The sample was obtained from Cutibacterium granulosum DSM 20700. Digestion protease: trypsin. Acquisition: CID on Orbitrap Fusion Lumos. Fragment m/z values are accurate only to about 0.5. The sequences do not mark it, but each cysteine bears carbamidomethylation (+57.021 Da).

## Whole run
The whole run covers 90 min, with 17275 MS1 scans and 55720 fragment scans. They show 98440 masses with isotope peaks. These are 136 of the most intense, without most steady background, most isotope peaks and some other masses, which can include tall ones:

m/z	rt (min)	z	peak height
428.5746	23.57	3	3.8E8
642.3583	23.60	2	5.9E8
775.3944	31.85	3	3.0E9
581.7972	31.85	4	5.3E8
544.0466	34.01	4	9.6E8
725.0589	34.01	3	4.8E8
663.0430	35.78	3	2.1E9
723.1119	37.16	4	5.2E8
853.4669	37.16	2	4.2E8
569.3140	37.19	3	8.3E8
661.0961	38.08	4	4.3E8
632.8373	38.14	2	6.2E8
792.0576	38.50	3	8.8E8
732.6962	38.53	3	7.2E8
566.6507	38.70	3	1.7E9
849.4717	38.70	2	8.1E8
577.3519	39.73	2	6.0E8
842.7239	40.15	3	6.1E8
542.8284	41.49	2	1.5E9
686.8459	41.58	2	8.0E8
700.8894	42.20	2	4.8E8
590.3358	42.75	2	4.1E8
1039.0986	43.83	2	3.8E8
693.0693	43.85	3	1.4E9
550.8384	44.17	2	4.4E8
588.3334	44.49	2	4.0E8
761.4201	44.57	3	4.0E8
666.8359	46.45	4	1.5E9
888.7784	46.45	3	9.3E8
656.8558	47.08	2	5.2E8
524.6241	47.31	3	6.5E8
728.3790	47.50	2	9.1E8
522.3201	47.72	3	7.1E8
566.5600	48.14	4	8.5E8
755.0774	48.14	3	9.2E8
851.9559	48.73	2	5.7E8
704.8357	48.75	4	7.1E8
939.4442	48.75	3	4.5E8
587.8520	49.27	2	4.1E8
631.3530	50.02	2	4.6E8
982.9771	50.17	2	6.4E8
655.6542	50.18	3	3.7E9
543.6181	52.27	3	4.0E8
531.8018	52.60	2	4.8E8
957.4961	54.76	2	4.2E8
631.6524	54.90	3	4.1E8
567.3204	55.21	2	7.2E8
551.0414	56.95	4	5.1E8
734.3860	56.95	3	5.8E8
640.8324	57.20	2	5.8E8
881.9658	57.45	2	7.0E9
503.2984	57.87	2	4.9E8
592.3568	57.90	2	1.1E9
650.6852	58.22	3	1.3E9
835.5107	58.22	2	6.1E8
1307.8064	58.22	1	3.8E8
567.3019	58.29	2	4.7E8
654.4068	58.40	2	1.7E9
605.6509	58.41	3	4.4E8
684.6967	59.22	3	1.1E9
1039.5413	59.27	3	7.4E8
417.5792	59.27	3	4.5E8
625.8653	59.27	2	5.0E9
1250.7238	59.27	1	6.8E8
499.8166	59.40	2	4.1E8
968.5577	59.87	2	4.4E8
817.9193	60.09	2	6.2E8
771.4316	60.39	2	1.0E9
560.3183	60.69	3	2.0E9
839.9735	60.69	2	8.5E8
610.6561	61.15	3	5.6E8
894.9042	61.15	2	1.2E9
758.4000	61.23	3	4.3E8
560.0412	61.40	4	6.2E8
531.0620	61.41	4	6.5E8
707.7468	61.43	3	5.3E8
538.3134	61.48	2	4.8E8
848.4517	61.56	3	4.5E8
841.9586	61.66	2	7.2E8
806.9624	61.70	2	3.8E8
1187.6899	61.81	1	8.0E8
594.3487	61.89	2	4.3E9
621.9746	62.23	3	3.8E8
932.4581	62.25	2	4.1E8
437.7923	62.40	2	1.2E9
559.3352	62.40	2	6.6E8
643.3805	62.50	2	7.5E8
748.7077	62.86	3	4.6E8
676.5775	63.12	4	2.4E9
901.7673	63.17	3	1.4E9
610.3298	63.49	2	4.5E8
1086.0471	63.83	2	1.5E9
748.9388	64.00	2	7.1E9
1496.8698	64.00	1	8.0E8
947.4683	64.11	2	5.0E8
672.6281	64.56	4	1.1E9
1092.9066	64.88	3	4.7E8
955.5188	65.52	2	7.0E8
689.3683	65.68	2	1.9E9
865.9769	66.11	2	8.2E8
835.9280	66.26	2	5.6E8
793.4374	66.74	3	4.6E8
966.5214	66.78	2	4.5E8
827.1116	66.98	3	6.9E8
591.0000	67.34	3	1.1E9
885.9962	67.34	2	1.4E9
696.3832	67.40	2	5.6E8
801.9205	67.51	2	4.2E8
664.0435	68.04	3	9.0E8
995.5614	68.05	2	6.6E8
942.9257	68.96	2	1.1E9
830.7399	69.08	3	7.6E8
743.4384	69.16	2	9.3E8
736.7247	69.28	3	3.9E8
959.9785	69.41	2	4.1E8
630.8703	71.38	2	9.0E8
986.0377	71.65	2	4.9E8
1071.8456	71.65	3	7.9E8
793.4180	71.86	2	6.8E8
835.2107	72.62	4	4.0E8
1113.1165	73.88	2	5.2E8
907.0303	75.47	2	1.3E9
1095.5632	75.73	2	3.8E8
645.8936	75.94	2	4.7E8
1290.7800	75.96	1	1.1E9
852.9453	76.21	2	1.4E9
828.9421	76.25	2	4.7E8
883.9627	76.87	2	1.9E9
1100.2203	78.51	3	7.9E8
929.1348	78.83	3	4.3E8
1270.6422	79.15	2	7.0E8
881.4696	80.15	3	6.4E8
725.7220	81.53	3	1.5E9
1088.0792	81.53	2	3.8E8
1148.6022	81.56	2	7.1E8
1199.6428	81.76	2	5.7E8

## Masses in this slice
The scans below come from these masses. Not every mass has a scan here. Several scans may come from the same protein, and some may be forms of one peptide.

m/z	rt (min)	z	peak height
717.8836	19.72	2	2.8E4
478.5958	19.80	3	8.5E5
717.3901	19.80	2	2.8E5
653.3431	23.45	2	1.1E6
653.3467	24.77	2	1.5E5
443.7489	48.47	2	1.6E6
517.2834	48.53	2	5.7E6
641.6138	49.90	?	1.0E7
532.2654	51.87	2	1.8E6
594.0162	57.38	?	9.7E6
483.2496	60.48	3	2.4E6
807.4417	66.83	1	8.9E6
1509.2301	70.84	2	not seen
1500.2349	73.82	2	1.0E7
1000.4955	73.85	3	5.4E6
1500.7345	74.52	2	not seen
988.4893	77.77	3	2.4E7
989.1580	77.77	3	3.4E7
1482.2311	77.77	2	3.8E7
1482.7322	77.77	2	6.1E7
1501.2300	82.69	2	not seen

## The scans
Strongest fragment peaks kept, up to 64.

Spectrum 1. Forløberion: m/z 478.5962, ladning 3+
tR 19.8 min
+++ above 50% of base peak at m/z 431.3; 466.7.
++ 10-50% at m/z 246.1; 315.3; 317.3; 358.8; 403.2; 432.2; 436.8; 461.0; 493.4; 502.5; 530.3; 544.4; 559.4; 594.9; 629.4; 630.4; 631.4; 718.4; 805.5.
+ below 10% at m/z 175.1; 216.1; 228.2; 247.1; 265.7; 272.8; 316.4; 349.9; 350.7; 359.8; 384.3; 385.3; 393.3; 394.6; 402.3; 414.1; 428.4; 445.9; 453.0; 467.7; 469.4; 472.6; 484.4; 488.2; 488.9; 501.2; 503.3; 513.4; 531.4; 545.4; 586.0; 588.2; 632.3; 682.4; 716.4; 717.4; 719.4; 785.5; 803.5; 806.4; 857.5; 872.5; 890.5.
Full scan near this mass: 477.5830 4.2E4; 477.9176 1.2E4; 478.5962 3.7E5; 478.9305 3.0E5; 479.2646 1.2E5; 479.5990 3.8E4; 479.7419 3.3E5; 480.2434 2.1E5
Peptide: KVSSQVSSSLNAAR
Estimated confidence: firm
Annotated peaks:
* 175.1 = y1
* 216.1 = y4(2+)
* 246.1 = y2
* 315.3 = b3 or b6(2+)
* 317.3 = y3
* 358.8 = b7(2+)
* 384.3 = b4-H2O
* 393.3 = b8-H2O(2+)
* 403.2 = y8(2+)
* 431.3 = y4
* 432.2 = y4 iso1
* 436.8 = b9-H2O(2+)
* 445.9 = b9(2+)
* 453.0 = y9(2+)
* 493.4 = b10-H2O(2+)
* 502.5 = b10(2+)
* 530.3 = b5
* 531.4 = b5 iso1
* 544.4 = y5
* 545.4 = y5 iso1
* 559.4 = b11(2+)
* 594.9 = b12(2+) or y12-H2O(2+)
* 629.4 = b6
* 631.4 = y6
* 632.3 = y6 iso1
* 716.4 = b7
* 717.4 = b7 iso1
* 718.4 = y7
* 719.4 = y7 iso1
* 803.5 = b8
* 805.5 = y8
* 806.4 = y8 iso1
* 872.5 = b9-H2O
* 890.5 = b9

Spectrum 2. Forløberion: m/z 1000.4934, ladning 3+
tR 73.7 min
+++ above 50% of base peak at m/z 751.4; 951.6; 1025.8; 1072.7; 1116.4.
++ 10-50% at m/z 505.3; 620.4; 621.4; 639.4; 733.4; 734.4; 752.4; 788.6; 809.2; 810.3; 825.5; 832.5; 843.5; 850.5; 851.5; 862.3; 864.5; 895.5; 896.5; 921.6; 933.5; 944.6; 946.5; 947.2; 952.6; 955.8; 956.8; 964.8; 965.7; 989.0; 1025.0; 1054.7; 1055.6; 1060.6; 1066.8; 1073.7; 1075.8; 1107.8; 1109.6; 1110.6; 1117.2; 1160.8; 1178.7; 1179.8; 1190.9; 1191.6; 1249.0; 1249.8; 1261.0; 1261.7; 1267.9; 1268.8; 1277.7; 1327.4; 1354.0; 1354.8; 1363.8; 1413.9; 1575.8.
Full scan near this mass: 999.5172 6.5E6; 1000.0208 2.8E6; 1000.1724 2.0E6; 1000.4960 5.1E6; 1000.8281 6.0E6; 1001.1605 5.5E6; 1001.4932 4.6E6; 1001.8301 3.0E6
Peptide: LGGTGVATWTQPEGGYFVNLTVMDGTATR
Estimated confidence: good
Annotated peaks:
* 505.3 = y5
* 620.4 = y6
* 621.4 = y6 iso1
* 639.4 = b8-H2O or y12(2+)
* 733.4 = y7-H2O
* 734.4 = y7-H2O iso1
* 751.4 = y7
* 752.4 = y7 iso1
* 788.6 = b16(2+)
* 825.5 = b9-H2O
* 832.5 = y8-H2O
* 843.5 = b9
* 850.5 = y8
* 862.3 = b17(2+)
* 933.5 = y9-H2O
* 944.6 = b10
* 951.6 = y9
* 952.6 = y9 iso1
* 964.8 = y18(2+)
* 1025.0 = b20(2+)
* 1054.7 = b11-H2O
* 1066.8 = b21-H2O(2+)
* 1072.7 = b11
* 1073.7 = b11 iso1
* 1075.8 = b21(2+)
* 1116.4 = b22-H2O(2+)
* 1178.7 = y11
* 1179.8 = y11 iso1
* 1190.9 = b23(2+)
* 1267.9 = b25-H2O(2+)
* 1277.7 = y12
* 1327.4 = b26(2+) or y25-H2O(2+)
* 1575.8 = b16

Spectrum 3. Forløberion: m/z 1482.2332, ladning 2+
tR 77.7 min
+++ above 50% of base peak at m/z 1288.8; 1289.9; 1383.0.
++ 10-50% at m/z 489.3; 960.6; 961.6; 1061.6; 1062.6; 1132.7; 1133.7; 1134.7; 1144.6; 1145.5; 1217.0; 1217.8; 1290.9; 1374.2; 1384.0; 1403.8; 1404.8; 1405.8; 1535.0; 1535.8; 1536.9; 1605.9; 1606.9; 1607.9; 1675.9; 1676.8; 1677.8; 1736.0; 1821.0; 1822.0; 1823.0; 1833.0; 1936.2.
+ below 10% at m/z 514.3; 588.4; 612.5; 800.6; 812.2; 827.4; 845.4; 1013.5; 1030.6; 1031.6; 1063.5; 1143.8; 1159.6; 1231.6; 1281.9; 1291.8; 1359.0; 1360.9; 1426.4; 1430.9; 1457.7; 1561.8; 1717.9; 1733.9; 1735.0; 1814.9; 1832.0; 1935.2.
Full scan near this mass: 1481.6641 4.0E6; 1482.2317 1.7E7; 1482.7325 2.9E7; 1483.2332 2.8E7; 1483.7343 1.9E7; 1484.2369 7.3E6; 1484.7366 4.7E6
Peptide: LSPSFPSQGELSQAMDGVATCVLVAAAEK
Estimated confidence: firm
Annotated peaks:
* 489.3 = y5
* 514.3 = b5-H2O
* 588.4 = y6
* 612.5 = b6-NH3
* 800.6 = y8
* 827.4 = b8-NH3
* 960.6 = y9
* 1013.5 = b10-NH3
* 1030.6 = b10
* 1031.6 = b10 iso1
* 1061.6 = y10
* 1132.7 = y11
* 1133.7 = y11 iso1
* 1143.8 = b11
* 1217.0 = y24(2+)
* 1231.6 = y12
* 1288.8 = y13
* 1403.8 = y14
* 1535.0 = y15
* 1535.8 = y15 iso1
* 1605.9 = y16
* 1606.9 = y16 iso1
* 1675.9 = b16
* 1676.8 = b16 iso1
* 1733.9 = y17
* 1735.0 = y17 iso1
* 1814.9 = b18-NH3
* 1821.0 = y18
* 1822.0 = y18 iso1
* 1832.0 = b18

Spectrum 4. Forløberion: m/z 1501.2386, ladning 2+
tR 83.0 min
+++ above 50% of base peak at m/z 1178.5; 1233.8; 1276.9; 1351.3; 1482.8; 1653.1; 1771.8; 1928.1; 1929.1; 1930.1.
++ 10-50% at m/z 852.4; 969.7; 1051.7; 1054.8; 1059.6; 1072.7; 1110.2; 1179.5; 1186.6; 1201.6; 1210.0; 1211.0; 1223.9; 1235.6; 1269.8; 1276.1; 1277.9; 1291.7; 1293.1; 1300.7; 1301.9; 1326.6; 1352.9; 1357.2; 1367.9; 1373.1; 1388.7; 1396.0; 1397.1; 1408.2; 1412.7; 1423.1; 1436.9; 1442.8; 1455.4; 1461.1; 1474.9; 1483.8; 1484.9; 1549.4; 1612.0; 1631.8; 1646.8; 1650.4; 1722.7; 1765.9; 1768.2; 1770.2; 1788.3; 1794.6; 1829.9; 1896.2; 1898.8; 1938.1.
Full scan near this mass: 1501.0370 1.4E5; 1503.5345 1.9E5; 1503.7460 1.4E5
Peptide: LGGTGVATWTQPEGGYFVNLTVMDGTATR at M+2
Estimated confidence: tentative
Next best: LKDGELQAIFAGNMRM(+15.99)FPIWQYNSR, speculative
Another sequence also explains some of the peaks.
Annotated peaks for the first candidate:
* 1054.8 = b11-H2O
* 1072.7 = b11
* 1178.5 = y11
* 1179.5 = y11 iso1
* 1412.7 = b15
* 1722.7 = b17
* 1928.1 = y18
* 1929.1 = y18 iso1

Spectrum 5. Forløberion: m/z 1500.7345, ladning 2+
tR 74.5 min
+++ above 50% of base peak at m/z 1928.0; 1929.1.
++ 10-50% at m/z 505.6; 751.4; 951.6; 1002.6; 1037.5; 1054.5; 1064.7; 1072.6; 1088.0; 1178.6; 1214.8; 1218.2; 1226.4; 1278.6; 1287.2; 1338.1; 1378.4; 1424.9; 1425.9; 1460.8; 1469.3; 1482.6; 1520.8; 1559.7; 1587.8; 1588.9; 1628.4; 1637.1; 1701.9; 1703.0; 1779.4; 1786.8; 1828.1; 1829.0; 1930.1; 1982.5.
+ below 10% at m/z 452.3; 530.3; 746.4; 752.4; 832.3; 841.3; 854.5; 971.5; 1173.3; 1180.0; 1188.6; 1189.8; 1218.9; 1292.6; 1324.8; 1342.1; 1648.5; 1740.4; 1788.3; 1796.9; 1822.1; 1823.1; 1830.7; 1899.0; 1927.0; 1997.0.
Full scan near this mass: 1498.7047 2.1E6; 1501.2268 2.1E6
Peptide: LGGTGVATWTQPEGGYFVNLTVMDGTATR at M+1
Estimated confidence: fair
Next best: LGGTGVATWTQPEGGYFVN(+0.98)LTVMDGTATR, speculative
Either deamidation, or the instrument picked a heavier isotope.
Annotated peaks for the first candidate:
* 751.4 = y7
* 752.4 = y7 iso1
* 951.6 = y9
* 1064.7 = y10
* 1072.6 = b11
* 1178.6 = y11
* 1424.9 = y13
* 1587.8 = y14
* 1588.9 = y14 iso1
* 1701.9 = y16
* 1822.1 = b18
* 1823.1 = b18 iso1
* 1928.0 = y18
* 1929.1 = y18 iso1

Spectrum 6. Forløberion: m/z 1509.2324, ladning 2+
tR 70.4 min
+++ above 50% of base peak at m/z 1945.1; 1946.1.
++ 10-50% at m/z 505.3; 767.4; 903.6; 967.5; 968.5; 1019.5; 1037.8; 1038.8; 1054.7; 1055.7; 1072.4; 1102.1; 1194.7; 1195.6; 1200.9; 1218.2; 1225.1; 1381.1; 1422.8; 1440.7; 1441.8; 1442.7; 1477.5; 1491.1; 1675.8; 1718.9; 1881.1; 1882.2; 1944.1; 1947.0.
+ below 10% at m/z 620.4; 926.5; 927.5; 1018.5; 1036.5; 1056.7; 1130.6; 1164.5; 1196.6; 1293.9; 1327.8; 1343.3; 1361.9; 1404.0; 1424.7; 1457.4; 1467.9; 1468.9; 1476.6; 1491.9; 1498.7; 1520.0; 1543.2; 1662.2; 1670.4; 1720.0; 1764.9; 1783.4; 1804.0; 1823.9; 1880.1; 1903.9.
Peptide: LGGTGVATWTQPEGGYFVNLTVM(+15.99)DGTATR at M+2
Estimated confidence: fair
Next best: LGGTGVATWTQPEGGYFVN(+0.98)LTVM(+15.99)DGTATR at M+1, speculative
Either deamidation, or the instrument picked a heavier isotope.
Annotated peaks for the first candidate:
* 505.3 = y5
* 620.4 = y6
* 767.4 = y7
* 926.5 = b10-H2O
* 927.5 = b10-NH3
* 967.5 = y9
* 968.5 = y9 iso1
* 1036.5 = y19(2+)
* 1054.7 = b11-H2O
* 1194.7 = y11
* 1422.8 = y13-H2O
* 1440.7 = y13
* 1441.8 = y13 iso1
* 1804.0 = b18-H2O
* 1944.1 = y18

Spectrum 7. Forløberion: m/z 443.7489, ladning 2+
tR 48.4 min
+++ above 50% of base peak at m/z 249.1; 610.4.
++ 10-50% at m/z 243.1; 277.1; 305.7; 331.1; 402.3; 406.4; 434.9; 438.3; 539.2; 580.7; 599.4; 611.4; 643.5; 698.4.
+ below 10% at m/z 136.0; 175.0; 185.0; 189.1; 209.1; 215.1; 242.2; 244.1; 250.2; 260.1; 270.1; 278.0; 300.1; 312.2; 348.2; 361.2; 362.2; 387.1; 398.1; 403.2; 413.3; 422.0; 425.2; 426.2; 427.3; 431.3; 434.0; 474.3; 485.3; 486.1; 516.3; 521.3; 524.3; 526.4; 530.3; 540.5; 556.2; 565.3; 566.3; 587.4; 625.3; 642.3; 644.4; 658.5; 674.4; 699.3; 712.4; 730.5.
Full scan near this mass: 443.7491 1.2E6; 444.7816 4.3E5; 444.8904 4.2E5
Peptide: YLAHAGVR
Estimated confidence: firm
Annotated peaks:
* 243.1 = b4(2+)
* 249.1 = a2
* 277.1 = b2
* 305.7 = y6(2+)
* 331.1 = y3
* 348.2 = b3
* 362.2 = y7(2+)
* 402.3 = y4
* 403.2 = y4 iso1
* 434.9 = precursor-H2O(2+)
* 485.3 = b4
* 521.3 = y5-H2O
* 539.2 = y5
* 556.2 = b5
* 610.4 = y6
* 611.4 = y6 iso1
* 712.4 = b7

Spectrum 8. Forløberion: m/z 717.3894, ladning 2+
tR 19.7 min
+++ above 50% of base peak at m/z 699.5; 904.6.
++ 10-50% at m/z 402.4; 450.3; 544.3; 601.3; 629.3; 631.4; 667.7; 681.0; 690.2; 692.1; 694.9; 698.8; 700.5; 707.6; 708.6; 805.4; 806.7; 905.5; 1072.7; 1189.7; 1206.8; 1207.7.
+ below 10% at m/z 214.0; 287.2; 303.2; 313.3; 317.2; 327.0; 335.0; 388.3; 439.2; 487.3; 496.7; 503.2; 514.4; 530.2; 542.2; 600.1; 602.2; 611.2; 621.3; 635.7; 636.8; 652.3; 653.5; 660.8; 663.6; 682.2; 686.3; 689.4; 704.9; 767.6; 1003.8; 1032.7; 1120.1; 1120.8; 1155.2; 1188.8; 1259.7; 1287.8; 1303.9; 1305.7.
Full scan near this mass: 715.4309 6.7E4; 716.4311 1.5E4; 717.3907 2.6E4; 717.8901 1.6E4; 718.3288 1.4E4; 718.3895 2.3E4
The same neutral mass as scan 1, in a different charge state and at about the same time. Recurring here: that scan's b5, b6, y3, y5, y6 and y8.
Peptide: KVSSQVSSSLNAAR
Estimated confidence: firm
Annotated peaks:
* 287.2 = a3
* 317.2 = y3
* 402.4 = b4
* 530.2 = b5
* 544.3 = y5
* 601.3 = a6
* 629.3 = b6
* 631.4 = y6
* 699.5 = b7-NH3
* 700.5 = b7-NH3 iso1
* 708.6 = precursor-H2O(2+)
* 805.4 = y8
* 904.6 = y9
* 905.5 = y9 iso1
* 1003.8 = b10
* 1032.7 = y10
* 1188.8 = b12
* 1189.7 = y12-NH3
* 1206.8 = y12
* 1207.7 = y12 iso1
* 1259.7 = b13
* 1287.8 = y13-H2O
* 1305.7 = y13

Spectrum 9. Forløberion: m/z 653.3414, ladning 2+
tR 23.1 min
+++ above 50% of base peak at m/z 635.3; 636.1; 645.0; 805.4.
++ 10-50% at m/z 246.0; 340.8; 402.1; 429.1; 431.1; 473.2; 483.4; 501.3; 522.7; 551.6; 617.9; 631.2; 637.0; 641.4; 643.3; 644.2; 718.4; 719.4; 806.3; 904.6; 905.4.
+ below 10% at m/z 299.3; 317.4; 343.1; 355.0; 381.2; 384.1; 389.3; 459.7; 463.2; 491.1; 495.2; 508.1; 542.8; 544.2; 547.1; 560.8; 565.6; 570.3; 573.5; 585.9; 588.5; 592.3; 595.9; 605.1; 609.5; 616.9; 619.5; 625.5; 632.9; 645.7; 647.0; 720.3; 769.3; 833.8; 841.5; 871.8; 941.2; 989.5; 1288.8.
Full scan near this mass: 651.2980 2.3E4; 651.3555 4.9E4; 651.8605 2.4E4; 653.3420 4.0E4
Compared with scan 8, this peptide measures about 128.10 Da lighter. Shared peaks include scan 8's y5, y6, y8 and y9. Shifted by that mass: that scan's b5 to 402.1 (b4 here), b6 to 501.3 (b5 here).
Peptide: VSSQVSSSLNAAR
Estimated confidence: firm
Annotated peaks:
* 246.0 = y2 or a3
* 299.3 = y3-H2O
* 384.1 = b4-H2O
* 402.1 = b4
* 431.1 = y4
* 473.2 = a5
* 483.4 = b5-H2O
* 501.3 = b5
* 544.2 = y5
* 570.3 = b6-H2O
* 588.5 = b6
* 631.2 = y6
* 644.2 = precursor-H2O(2+)
* 718.4 = y7
* 805.4 = y8
* 806.3 = y8 iso1
* 904.6 = y9
* 989.5 = b10

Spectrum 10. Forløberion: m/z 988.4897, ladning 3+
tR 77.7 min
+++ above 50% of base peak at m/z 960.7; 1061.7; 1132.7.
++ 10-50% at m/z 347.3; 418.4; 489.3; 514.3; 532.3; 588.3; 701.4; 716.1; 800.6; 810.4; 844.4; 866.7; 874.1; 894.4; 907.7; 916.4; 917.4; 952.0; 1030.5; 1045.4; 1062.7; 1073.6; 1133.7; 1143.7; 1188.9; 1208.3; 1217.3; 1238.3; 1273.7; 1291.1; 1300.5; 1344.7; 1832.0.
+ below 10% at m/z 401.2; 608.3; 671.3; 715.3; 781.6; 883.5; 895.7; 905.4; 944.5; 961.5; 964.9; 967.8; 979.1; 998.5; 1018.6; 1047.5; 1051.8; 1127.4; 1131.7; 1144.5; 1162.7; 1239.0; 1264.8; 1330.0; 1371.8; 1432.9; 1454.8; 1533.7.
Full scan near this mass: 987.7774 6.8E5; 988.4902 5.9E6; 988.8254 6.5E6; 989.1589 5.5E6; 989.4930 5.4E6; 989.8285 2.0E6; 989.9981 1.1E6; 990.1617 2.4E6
Same neutral mass as scan 3, at another charge and at about the same time. The peaks in common include that scan's b11, b18, y5, y6, y8, y9, y10 and y11.
Peptide: LSPSFPSQGELSQAMDGVATCVLVAAAEK
Estimated confidence: firm
Annotated peaks:
* 347.3 = y3
* 418.4 = y4
* 489.3 = y5
* 514.3 = b5-H2O
* 532.3 = b5
* 588.3 = y6
* 701.4 = y7
* 715.3 = b14(2+)
* 800.6 = y8
* 844.4 = b8
* 883.5 = b9-H2O
* 907.7 = b18-H2O(2+)
* 916.4 = b18(2+)
* 952.0 = b19(2+)
* 960.7 = y9
* 961.5 = y9 iso1
* 967.8 = y19(2+)
* 1030.5 = b10
* 1051.8 = y21-H2O(2+)
* 1061.7 = y10
* 1062.7 = y10 iso1
* 1073.6 = b21-H2O(2+)
* 1132.7 = y11
* 1133.7 = y11 iso1
* 1143.7 = b11
* 1144.5 = b11 iso1
* 1188.9 = b23(2+)
* 1238.3 = b24(2+)
* 1264.8 = b25-H2O(2+)
* 1273.7 = b25(2+)
* 1344.7 = b27(2+)
* 1832.0 = b18

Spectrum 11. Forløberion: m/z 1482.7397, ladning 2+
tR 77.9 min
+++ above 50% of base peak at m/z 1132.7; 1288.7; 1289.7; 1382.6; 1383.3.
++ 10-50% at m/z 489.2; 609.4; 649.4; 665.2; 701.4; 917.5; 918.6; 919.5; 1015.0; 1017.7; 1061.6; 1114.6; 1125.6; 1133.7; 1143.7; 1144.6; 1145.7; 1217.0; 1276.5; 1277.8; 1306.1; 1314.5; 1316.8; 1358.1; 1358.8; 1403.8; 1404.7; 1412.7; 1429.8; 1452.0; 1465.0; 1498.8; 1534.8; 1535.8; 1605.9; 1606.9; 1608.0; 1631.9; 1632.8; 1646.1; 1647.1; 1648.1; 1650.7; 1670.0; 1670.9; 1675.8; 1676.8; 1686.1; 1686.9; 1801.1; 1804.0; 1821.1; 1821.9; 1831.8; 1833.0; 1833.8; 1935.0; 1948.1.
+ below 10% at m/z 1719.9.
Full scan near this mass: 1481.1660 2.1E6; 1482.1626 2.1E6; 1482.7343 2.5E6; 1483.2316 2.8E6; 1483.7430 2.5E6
Peptide: LSPSFPSQGELSQAMDGVATCVLVAAAEK at M+1
Estimated confidence: good
Annotated peaks:
* 489.2 = y5
* 701.4 = y7
* 1061.6 = y10
* 1114.6 = y11-H2O
* 1125.6 = b11-H2O
* 1132.7 = y11
* 1133.7 = y11 iso1
* 1143.7 = b11
* 1217.0 = y24(2+)
* 1288.7 = y13
* 1358.8 = b13
* 1382.6 = y27(2+)
* 1403.8 = y14
* 1404.7 = y14 iso1
* 1412.7 = b14-NH3
* 1429.8 = b14
* 1534.8 = y15
* 1535.8 = y15 iso1
* 1605.9 = y16
* 1606.9 = y16 iso1
* 1675.8 = b16
* 1804.0 = y18-NH3 or a18
* 1821.1 = y18
* 1831.8 = b18

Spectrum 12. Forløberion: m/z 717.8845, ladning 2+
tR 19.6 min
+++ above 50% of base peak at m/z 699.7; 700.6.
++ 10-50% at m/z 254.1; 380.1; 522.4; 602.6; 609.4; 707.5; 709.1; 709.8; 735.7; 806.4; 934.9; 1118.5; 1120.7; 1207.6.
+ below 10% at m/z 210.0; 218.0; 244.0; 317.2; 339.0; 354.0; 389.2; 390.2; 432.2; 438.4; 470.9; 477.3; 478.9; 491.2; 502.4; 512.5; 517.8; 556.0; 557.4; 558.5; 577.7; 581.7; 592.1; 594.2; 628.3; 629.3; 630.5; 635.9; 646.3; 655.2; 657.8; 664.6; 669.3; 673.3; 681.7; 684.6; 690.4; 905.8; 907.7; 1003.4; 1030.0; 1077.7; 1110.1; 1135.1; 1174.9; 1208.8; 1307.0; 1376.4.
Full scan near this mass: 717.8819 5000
Relative to scan 8, this peptide measures about 0.99 Da heavier. The peaks in common include that scan's b6, b10 and y3.
Peptide: KVSSQVSSSLN(+0.98)AAR
Estimated confidence: firm
Annotated peaks:
* 317.2 = y3
* 432.2 = y4
* 629.3 = b6
* 630.5 = b6 iso1
* 709.1 = precursor-H2O(2+)
* 709.8 = precursor-NH3(2+)
* 806.4 = y8
* 1003.4 = b10
* 1118.5 = b11
* 1120.7 = y11
* 1207.6 = y12

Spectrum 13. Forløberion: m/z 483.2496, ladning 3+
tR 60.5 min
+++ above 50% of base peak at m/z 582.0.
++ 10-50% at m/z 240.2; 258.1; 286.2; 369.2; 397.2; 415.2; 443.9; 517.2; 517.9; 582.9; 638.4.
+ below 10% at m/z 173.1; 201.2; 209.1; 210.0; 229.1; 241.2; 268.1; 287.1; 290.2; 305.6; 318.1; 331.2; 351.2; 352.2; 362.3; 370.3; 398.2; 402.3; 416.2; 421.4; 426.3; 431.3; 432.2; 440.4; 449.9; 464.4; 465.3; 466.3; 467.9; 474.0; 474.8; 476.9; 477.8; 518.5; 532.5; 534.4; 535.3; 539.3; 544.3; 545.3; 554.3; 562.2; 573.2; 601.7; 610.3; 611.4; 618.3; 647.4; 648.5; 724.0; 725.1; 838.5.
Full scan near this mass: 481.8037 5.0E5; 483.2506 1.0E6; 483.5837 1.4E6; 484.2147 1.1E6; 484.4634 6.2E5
Against scan 7, this peptide measures about 561.24 Da heavier. Shared peaks include scan 7's y3, y5, y6(2+) and y7(2+).
Peptide: GN(+0.98)LEFYLAHAGVR
Estimated confidence: firm
Annotated peaks:
* 173.1 = b2
* 258.1 = a3
* 268.1 = b3-H2O
* 286.2 = b3
* 305.6 = y6(2+)
* 331.2 = y3
* 362.3 = y7(2+)
* 397.2 = b4-H2O
* 398.2 = b4-H2O iso1
* 415.2 = b4
* 416.2 = b4 iso1
* 443.9 = y8(2+)
* 517.2 = y9(2+)
* 539.3 = y5
* 544.3 = b5-H2O
* 545.3 = b5-H2O iso1
* 562.2 = b5
* 573.2 = y10-H2O(2+) or y10-NH3(2+)
* 582.0 = y10(2+)
* 638.4 = y11(2+)

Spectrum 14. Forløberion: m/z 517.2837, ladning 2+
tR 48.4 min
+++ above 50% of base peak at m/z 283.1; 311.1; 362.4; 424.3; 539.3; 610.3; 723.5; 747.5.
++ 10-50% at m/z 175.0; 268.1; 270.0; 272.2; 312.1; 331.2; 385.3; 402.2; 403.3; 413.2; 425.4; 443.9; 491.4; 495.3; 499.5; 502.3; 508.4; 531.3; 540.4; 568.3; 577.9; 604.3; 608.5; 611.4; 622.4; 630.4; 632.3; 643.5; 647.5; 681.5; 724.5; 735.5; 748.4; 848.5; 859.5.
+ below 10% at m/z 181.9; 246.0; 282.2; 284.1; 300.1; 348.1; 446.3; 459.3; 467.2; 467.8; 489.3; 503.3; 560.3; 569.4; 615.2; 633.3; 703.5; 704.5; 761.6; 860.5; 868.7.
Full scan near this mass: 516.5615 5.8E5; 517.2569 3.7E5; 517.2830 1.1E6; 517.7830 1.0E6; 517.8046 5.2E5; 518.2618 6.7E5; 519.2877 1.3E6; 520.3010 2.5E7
Relative to scan 7, this peptide measures about 147.07 Da heavier. Shared peaks include that scan's y3, y4, y5, y6 and y7(2+). Shifted by that mass: scan 7's b2 to 424.3 (b3 here), b3 to 495.3 (b4 here), b4 to 632.3 (b5 here), b5 to 703.5 (b6 here), b7 to 859.5 (b8 here).
Peptide: FYLAHAGVR
Estimated confidence: firm
Annotated peaks:
* 175.0 = y1
* 283.1 = a2
* 311.1 = b2
* 331.2 = y3
* 362.4 = y7(2+)
* 402.2 = y4
* 424.3 = b3
* 425.4 = b3 iso1
* 443.9 = y8(2+)
* 467.2 = a4
* 495.3 = b4
* 508.4 = precursor-H2O(2+)
* 539.3 = y5
* 540.4 = y5 iso1
* 610.3 = y6
* 611.4 = y6 iso1
* 632.3 = b5
* 703.5 = b6
* 723.5 = y7
* 724.5 = y7 iso1
* 859.5 = b8
* 860.5 = b8 iso1

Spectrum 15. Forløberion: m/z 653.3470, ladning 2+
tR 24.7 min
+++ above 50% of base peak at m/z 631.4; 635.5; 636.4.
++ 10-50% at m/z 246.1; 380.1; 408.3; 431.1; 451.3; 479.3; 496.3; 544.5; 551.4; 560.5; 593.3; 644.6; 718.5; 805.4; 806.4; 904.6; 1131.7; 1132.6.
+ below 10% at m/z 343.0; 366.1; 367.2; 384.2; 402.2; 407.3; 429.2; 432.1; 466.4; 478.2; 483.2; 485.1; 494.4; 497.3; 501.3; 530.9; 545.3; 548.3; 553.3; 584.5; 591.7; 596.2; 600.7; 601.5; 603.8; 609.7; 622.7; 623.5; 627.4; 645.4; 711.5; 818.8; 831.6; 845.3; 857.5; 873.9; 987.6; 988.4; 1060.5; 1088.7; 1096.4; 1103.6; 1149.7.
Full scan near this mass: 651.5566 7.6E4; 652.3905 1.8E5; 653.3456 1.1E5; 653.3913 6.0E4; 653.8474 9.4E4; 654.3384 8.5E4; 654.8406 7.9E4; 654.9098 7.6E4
Same precursor as scan 9, but 2 min later. Shared peaks include scan 9's b4, b5, y4, y5, y6, y7, y8 and y9.
Peptide: VSSQVSSSLNAAR
Estimated confidence: good
Annotated peaks:
* 246.1 = y2 or a3
* 384.2 = b4-H2O
* 402.2 = b4
* 431.1 = y4
* 432.1 = y4 iso1
* 483.2 = b5-H2O
* 501.3 = b5
* 544.5 = y5
* 551.4 = y11-H2O(2+)
* 560.5 = y11(2+)
* 603.8 = y12(2+)
* 631.4 = y6
* 644.6 = precursor-H2O(2+)
* 718.5 = y7
* 805.4 = y8
* 806.4 = y8 iso1
* 857.5 = b9-H2O
* 904.6 = y9
* 1060.5 = b11
* 1103.6 = a12
* 1131.7 = b12
* 1132.6 = b12 iso1

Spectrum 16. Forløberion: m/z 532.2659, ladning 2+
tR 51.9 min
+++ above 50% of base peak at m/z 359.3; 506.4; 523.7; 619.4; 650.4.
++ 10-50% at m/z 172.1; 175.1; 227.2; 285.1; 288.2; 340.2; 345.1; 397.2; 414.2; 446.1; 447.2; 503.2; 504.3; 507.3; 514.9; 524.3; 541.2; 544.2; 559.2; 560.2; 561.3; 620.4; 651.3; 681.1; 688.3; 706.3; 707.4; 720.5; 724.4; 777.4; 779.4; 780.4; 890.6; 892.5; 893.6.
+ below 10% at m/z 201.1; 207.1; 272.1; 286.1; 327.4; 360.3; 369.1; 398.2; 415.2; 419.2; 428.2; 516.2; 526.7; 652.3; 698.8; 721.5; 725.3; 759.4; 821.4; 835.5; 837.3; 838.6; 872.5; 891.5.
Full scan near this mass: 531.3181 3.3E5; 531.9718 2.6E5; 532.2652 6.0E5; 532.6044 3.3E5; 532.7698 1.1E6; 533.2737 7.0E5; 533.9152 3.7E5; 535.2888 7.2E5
Peptide: GNLEFYLAH
Estimated confidence: firm
Annotated peaks:
* 172.1 = b2
* 227.2 = y2
* 285.1 = b3
* 340.2 = y3
* 397.2 = b4-NH3
* 398.2 = b4-NH3 iso1
* 414.2 = b4
* 415.2 = b4 iso1
* 503.2 = y4
* 523.7 = precursor-H2O(2+)
* 544.2 = b5-NH3
* 561.3 = b5
* 650.4 = y5
* 706.3 = b6-H2O
* 707.4 = b6-H2O iso1
* 724.4 = b6
* 725.3 = b6 iso1
* 779.4 = y6
* 780.4 = y6 iso1
* 837.3 = b7
* 892.5 = y7
* 893.6 = y7 iso1

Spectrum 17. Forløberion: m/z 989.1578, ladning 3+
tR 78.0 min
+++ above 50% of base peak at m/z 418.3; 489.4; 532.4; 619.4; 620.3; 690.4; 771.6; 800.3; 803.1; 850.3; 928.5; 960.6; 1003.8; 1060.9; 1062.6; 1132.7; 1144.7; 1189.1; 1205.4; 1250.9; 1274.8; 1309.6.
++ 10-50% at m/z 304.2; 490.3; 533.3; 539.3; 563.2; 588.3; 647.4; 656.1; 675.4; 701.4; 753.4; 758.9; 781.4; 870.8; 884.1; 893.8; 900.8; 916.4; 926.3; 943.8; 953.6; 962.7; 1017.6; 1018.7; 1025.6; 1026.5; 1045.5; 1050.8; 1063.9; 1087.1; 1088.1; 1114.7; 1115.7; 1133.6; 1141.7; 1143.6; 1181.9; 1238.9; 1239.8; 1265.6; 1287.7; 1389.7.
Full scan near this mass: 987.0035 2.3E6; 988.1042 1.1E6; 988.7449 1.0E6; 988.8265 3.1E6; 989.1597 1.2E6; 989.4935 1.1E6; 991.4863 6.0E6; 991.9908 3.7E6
Peptide: LSPSFPSQGELSQAMDGVATCVLVAAAEK at M+2
Estimated confidence: tentative
Next best: LSPSFPSQGELSQ(+0.98)AMDGVATCVLVAAAEK at M+1, speculative; LSPSFPSQ(+0.98)GELSQAMDGVATCVLVAAAEK at M+1, speculative
Either deamidation, or the instrument picked a heavier isotope.
Annotated peaks for the first candidate:
* 418.3 = y4
* 489.4 = y5
* 532.4 = b5
* 588.3 = y6
* 701.4 = y7
* 916.4 = b18(2+)
* 960.6 = y9
* 1060.9 = y21(2+)
* 1132.7 = y11
* 1133.6 = y11 iso1
* 1143.6 = b11
* 1309.6 = b26(2+)

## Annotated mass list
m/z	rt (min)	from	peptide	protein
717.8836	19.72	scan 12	KVSSQVSSSLN(+0.98)AAR	HdeD domain-containing protein (U1FFQ5)
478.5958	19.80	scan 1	KVSSQVSSSLNAAR	HdeD domain-containing protein (U1FFQ5)
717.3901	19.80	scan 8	KVSSQVSSSLNAAR	HdeD domain-containing protein (U1FFQ5)
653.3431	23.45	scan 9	VSSQVSSSLNAAR	HdeD domain-containing protein (U1FFQ5)
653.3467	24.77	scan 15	VSSQVSSSLNAAR	HdeD domain-containing protein (U1FFQ5)
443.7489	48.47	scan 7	YLAHAGVR	Aminotransferase (U1GA28)
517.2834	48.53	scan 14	FYLAHAGVR	Aminotransferase (U1GA28)
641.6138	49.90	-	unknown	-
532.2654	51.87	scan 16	GNLEFYLAH	Aminotransferase (U1GA28)
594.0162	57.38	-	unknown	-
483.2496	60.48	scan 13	GN(+0.98)LEFYLAHAGVR	Aminotransferase (U1GA28)
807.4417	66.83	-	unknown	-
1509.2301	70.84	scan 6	LGGTGVATWTQPEGGYFVNLTVM(+15.99)DGTATR at M+2 (uncertain)	Aminotransferase (U1GA28)
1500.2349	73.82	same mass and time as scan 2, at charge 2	LGGTGVATWTQPEGGYFVNLTVMDGTATR	Aminotransferase (U1GA28)
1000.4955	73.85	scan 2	LGGTGVATWTQPEGGYFVNLTVMDGTATR	Aminotransferase (U1GA28)
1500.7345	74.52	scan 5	LGGTGVATWTQPEGGYFVNLTVMDGTATR at M+1 (uncertain)	Aminotransferase (U1GA28)
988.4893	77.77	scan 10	LSPSFPSQGELSQAMDGVATCVLVAAAEK	Aminotransferase (U1GA28)
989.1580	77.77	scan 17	LSPSFPSQGELSQAMDGVATCVLVAAAEK at M+2 (uncertain)	Aminotransferase (U1GA28)
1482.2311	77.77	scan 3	LSPSFPSQGELSQAMDGVATCVLVAAAEK	Aminotransferase (U1GA28)
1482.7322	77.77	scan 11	LSPSFPSQGELSQAMDGVATCVLVAAAEK at M+1	Aminotransferase (U1GA28)
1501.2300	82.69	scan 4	LGGTGVATWTQPEGGYFVNLTVMDGTATR at M+2 (only a guess)	Aminotransferase (U1GA28), if the peptide is right

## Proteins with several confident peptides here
- Scans 1, 8, 9, 12 and 15: 2 peptides of HdeD domain-containing protein (H641_01763, U1FFQ5). These scans cover residues 168-181 of its 212 residues.
- Scans 2, 3, 5, 6, 7, 10, 11, 13, 14, 16 and 17: 6 peptides of Aminotransferase (H641_09320, U1GA28). These scans cover residues 270-282, 330-358 and 390-418 of its 423 residues. Scan 4 may belong here too.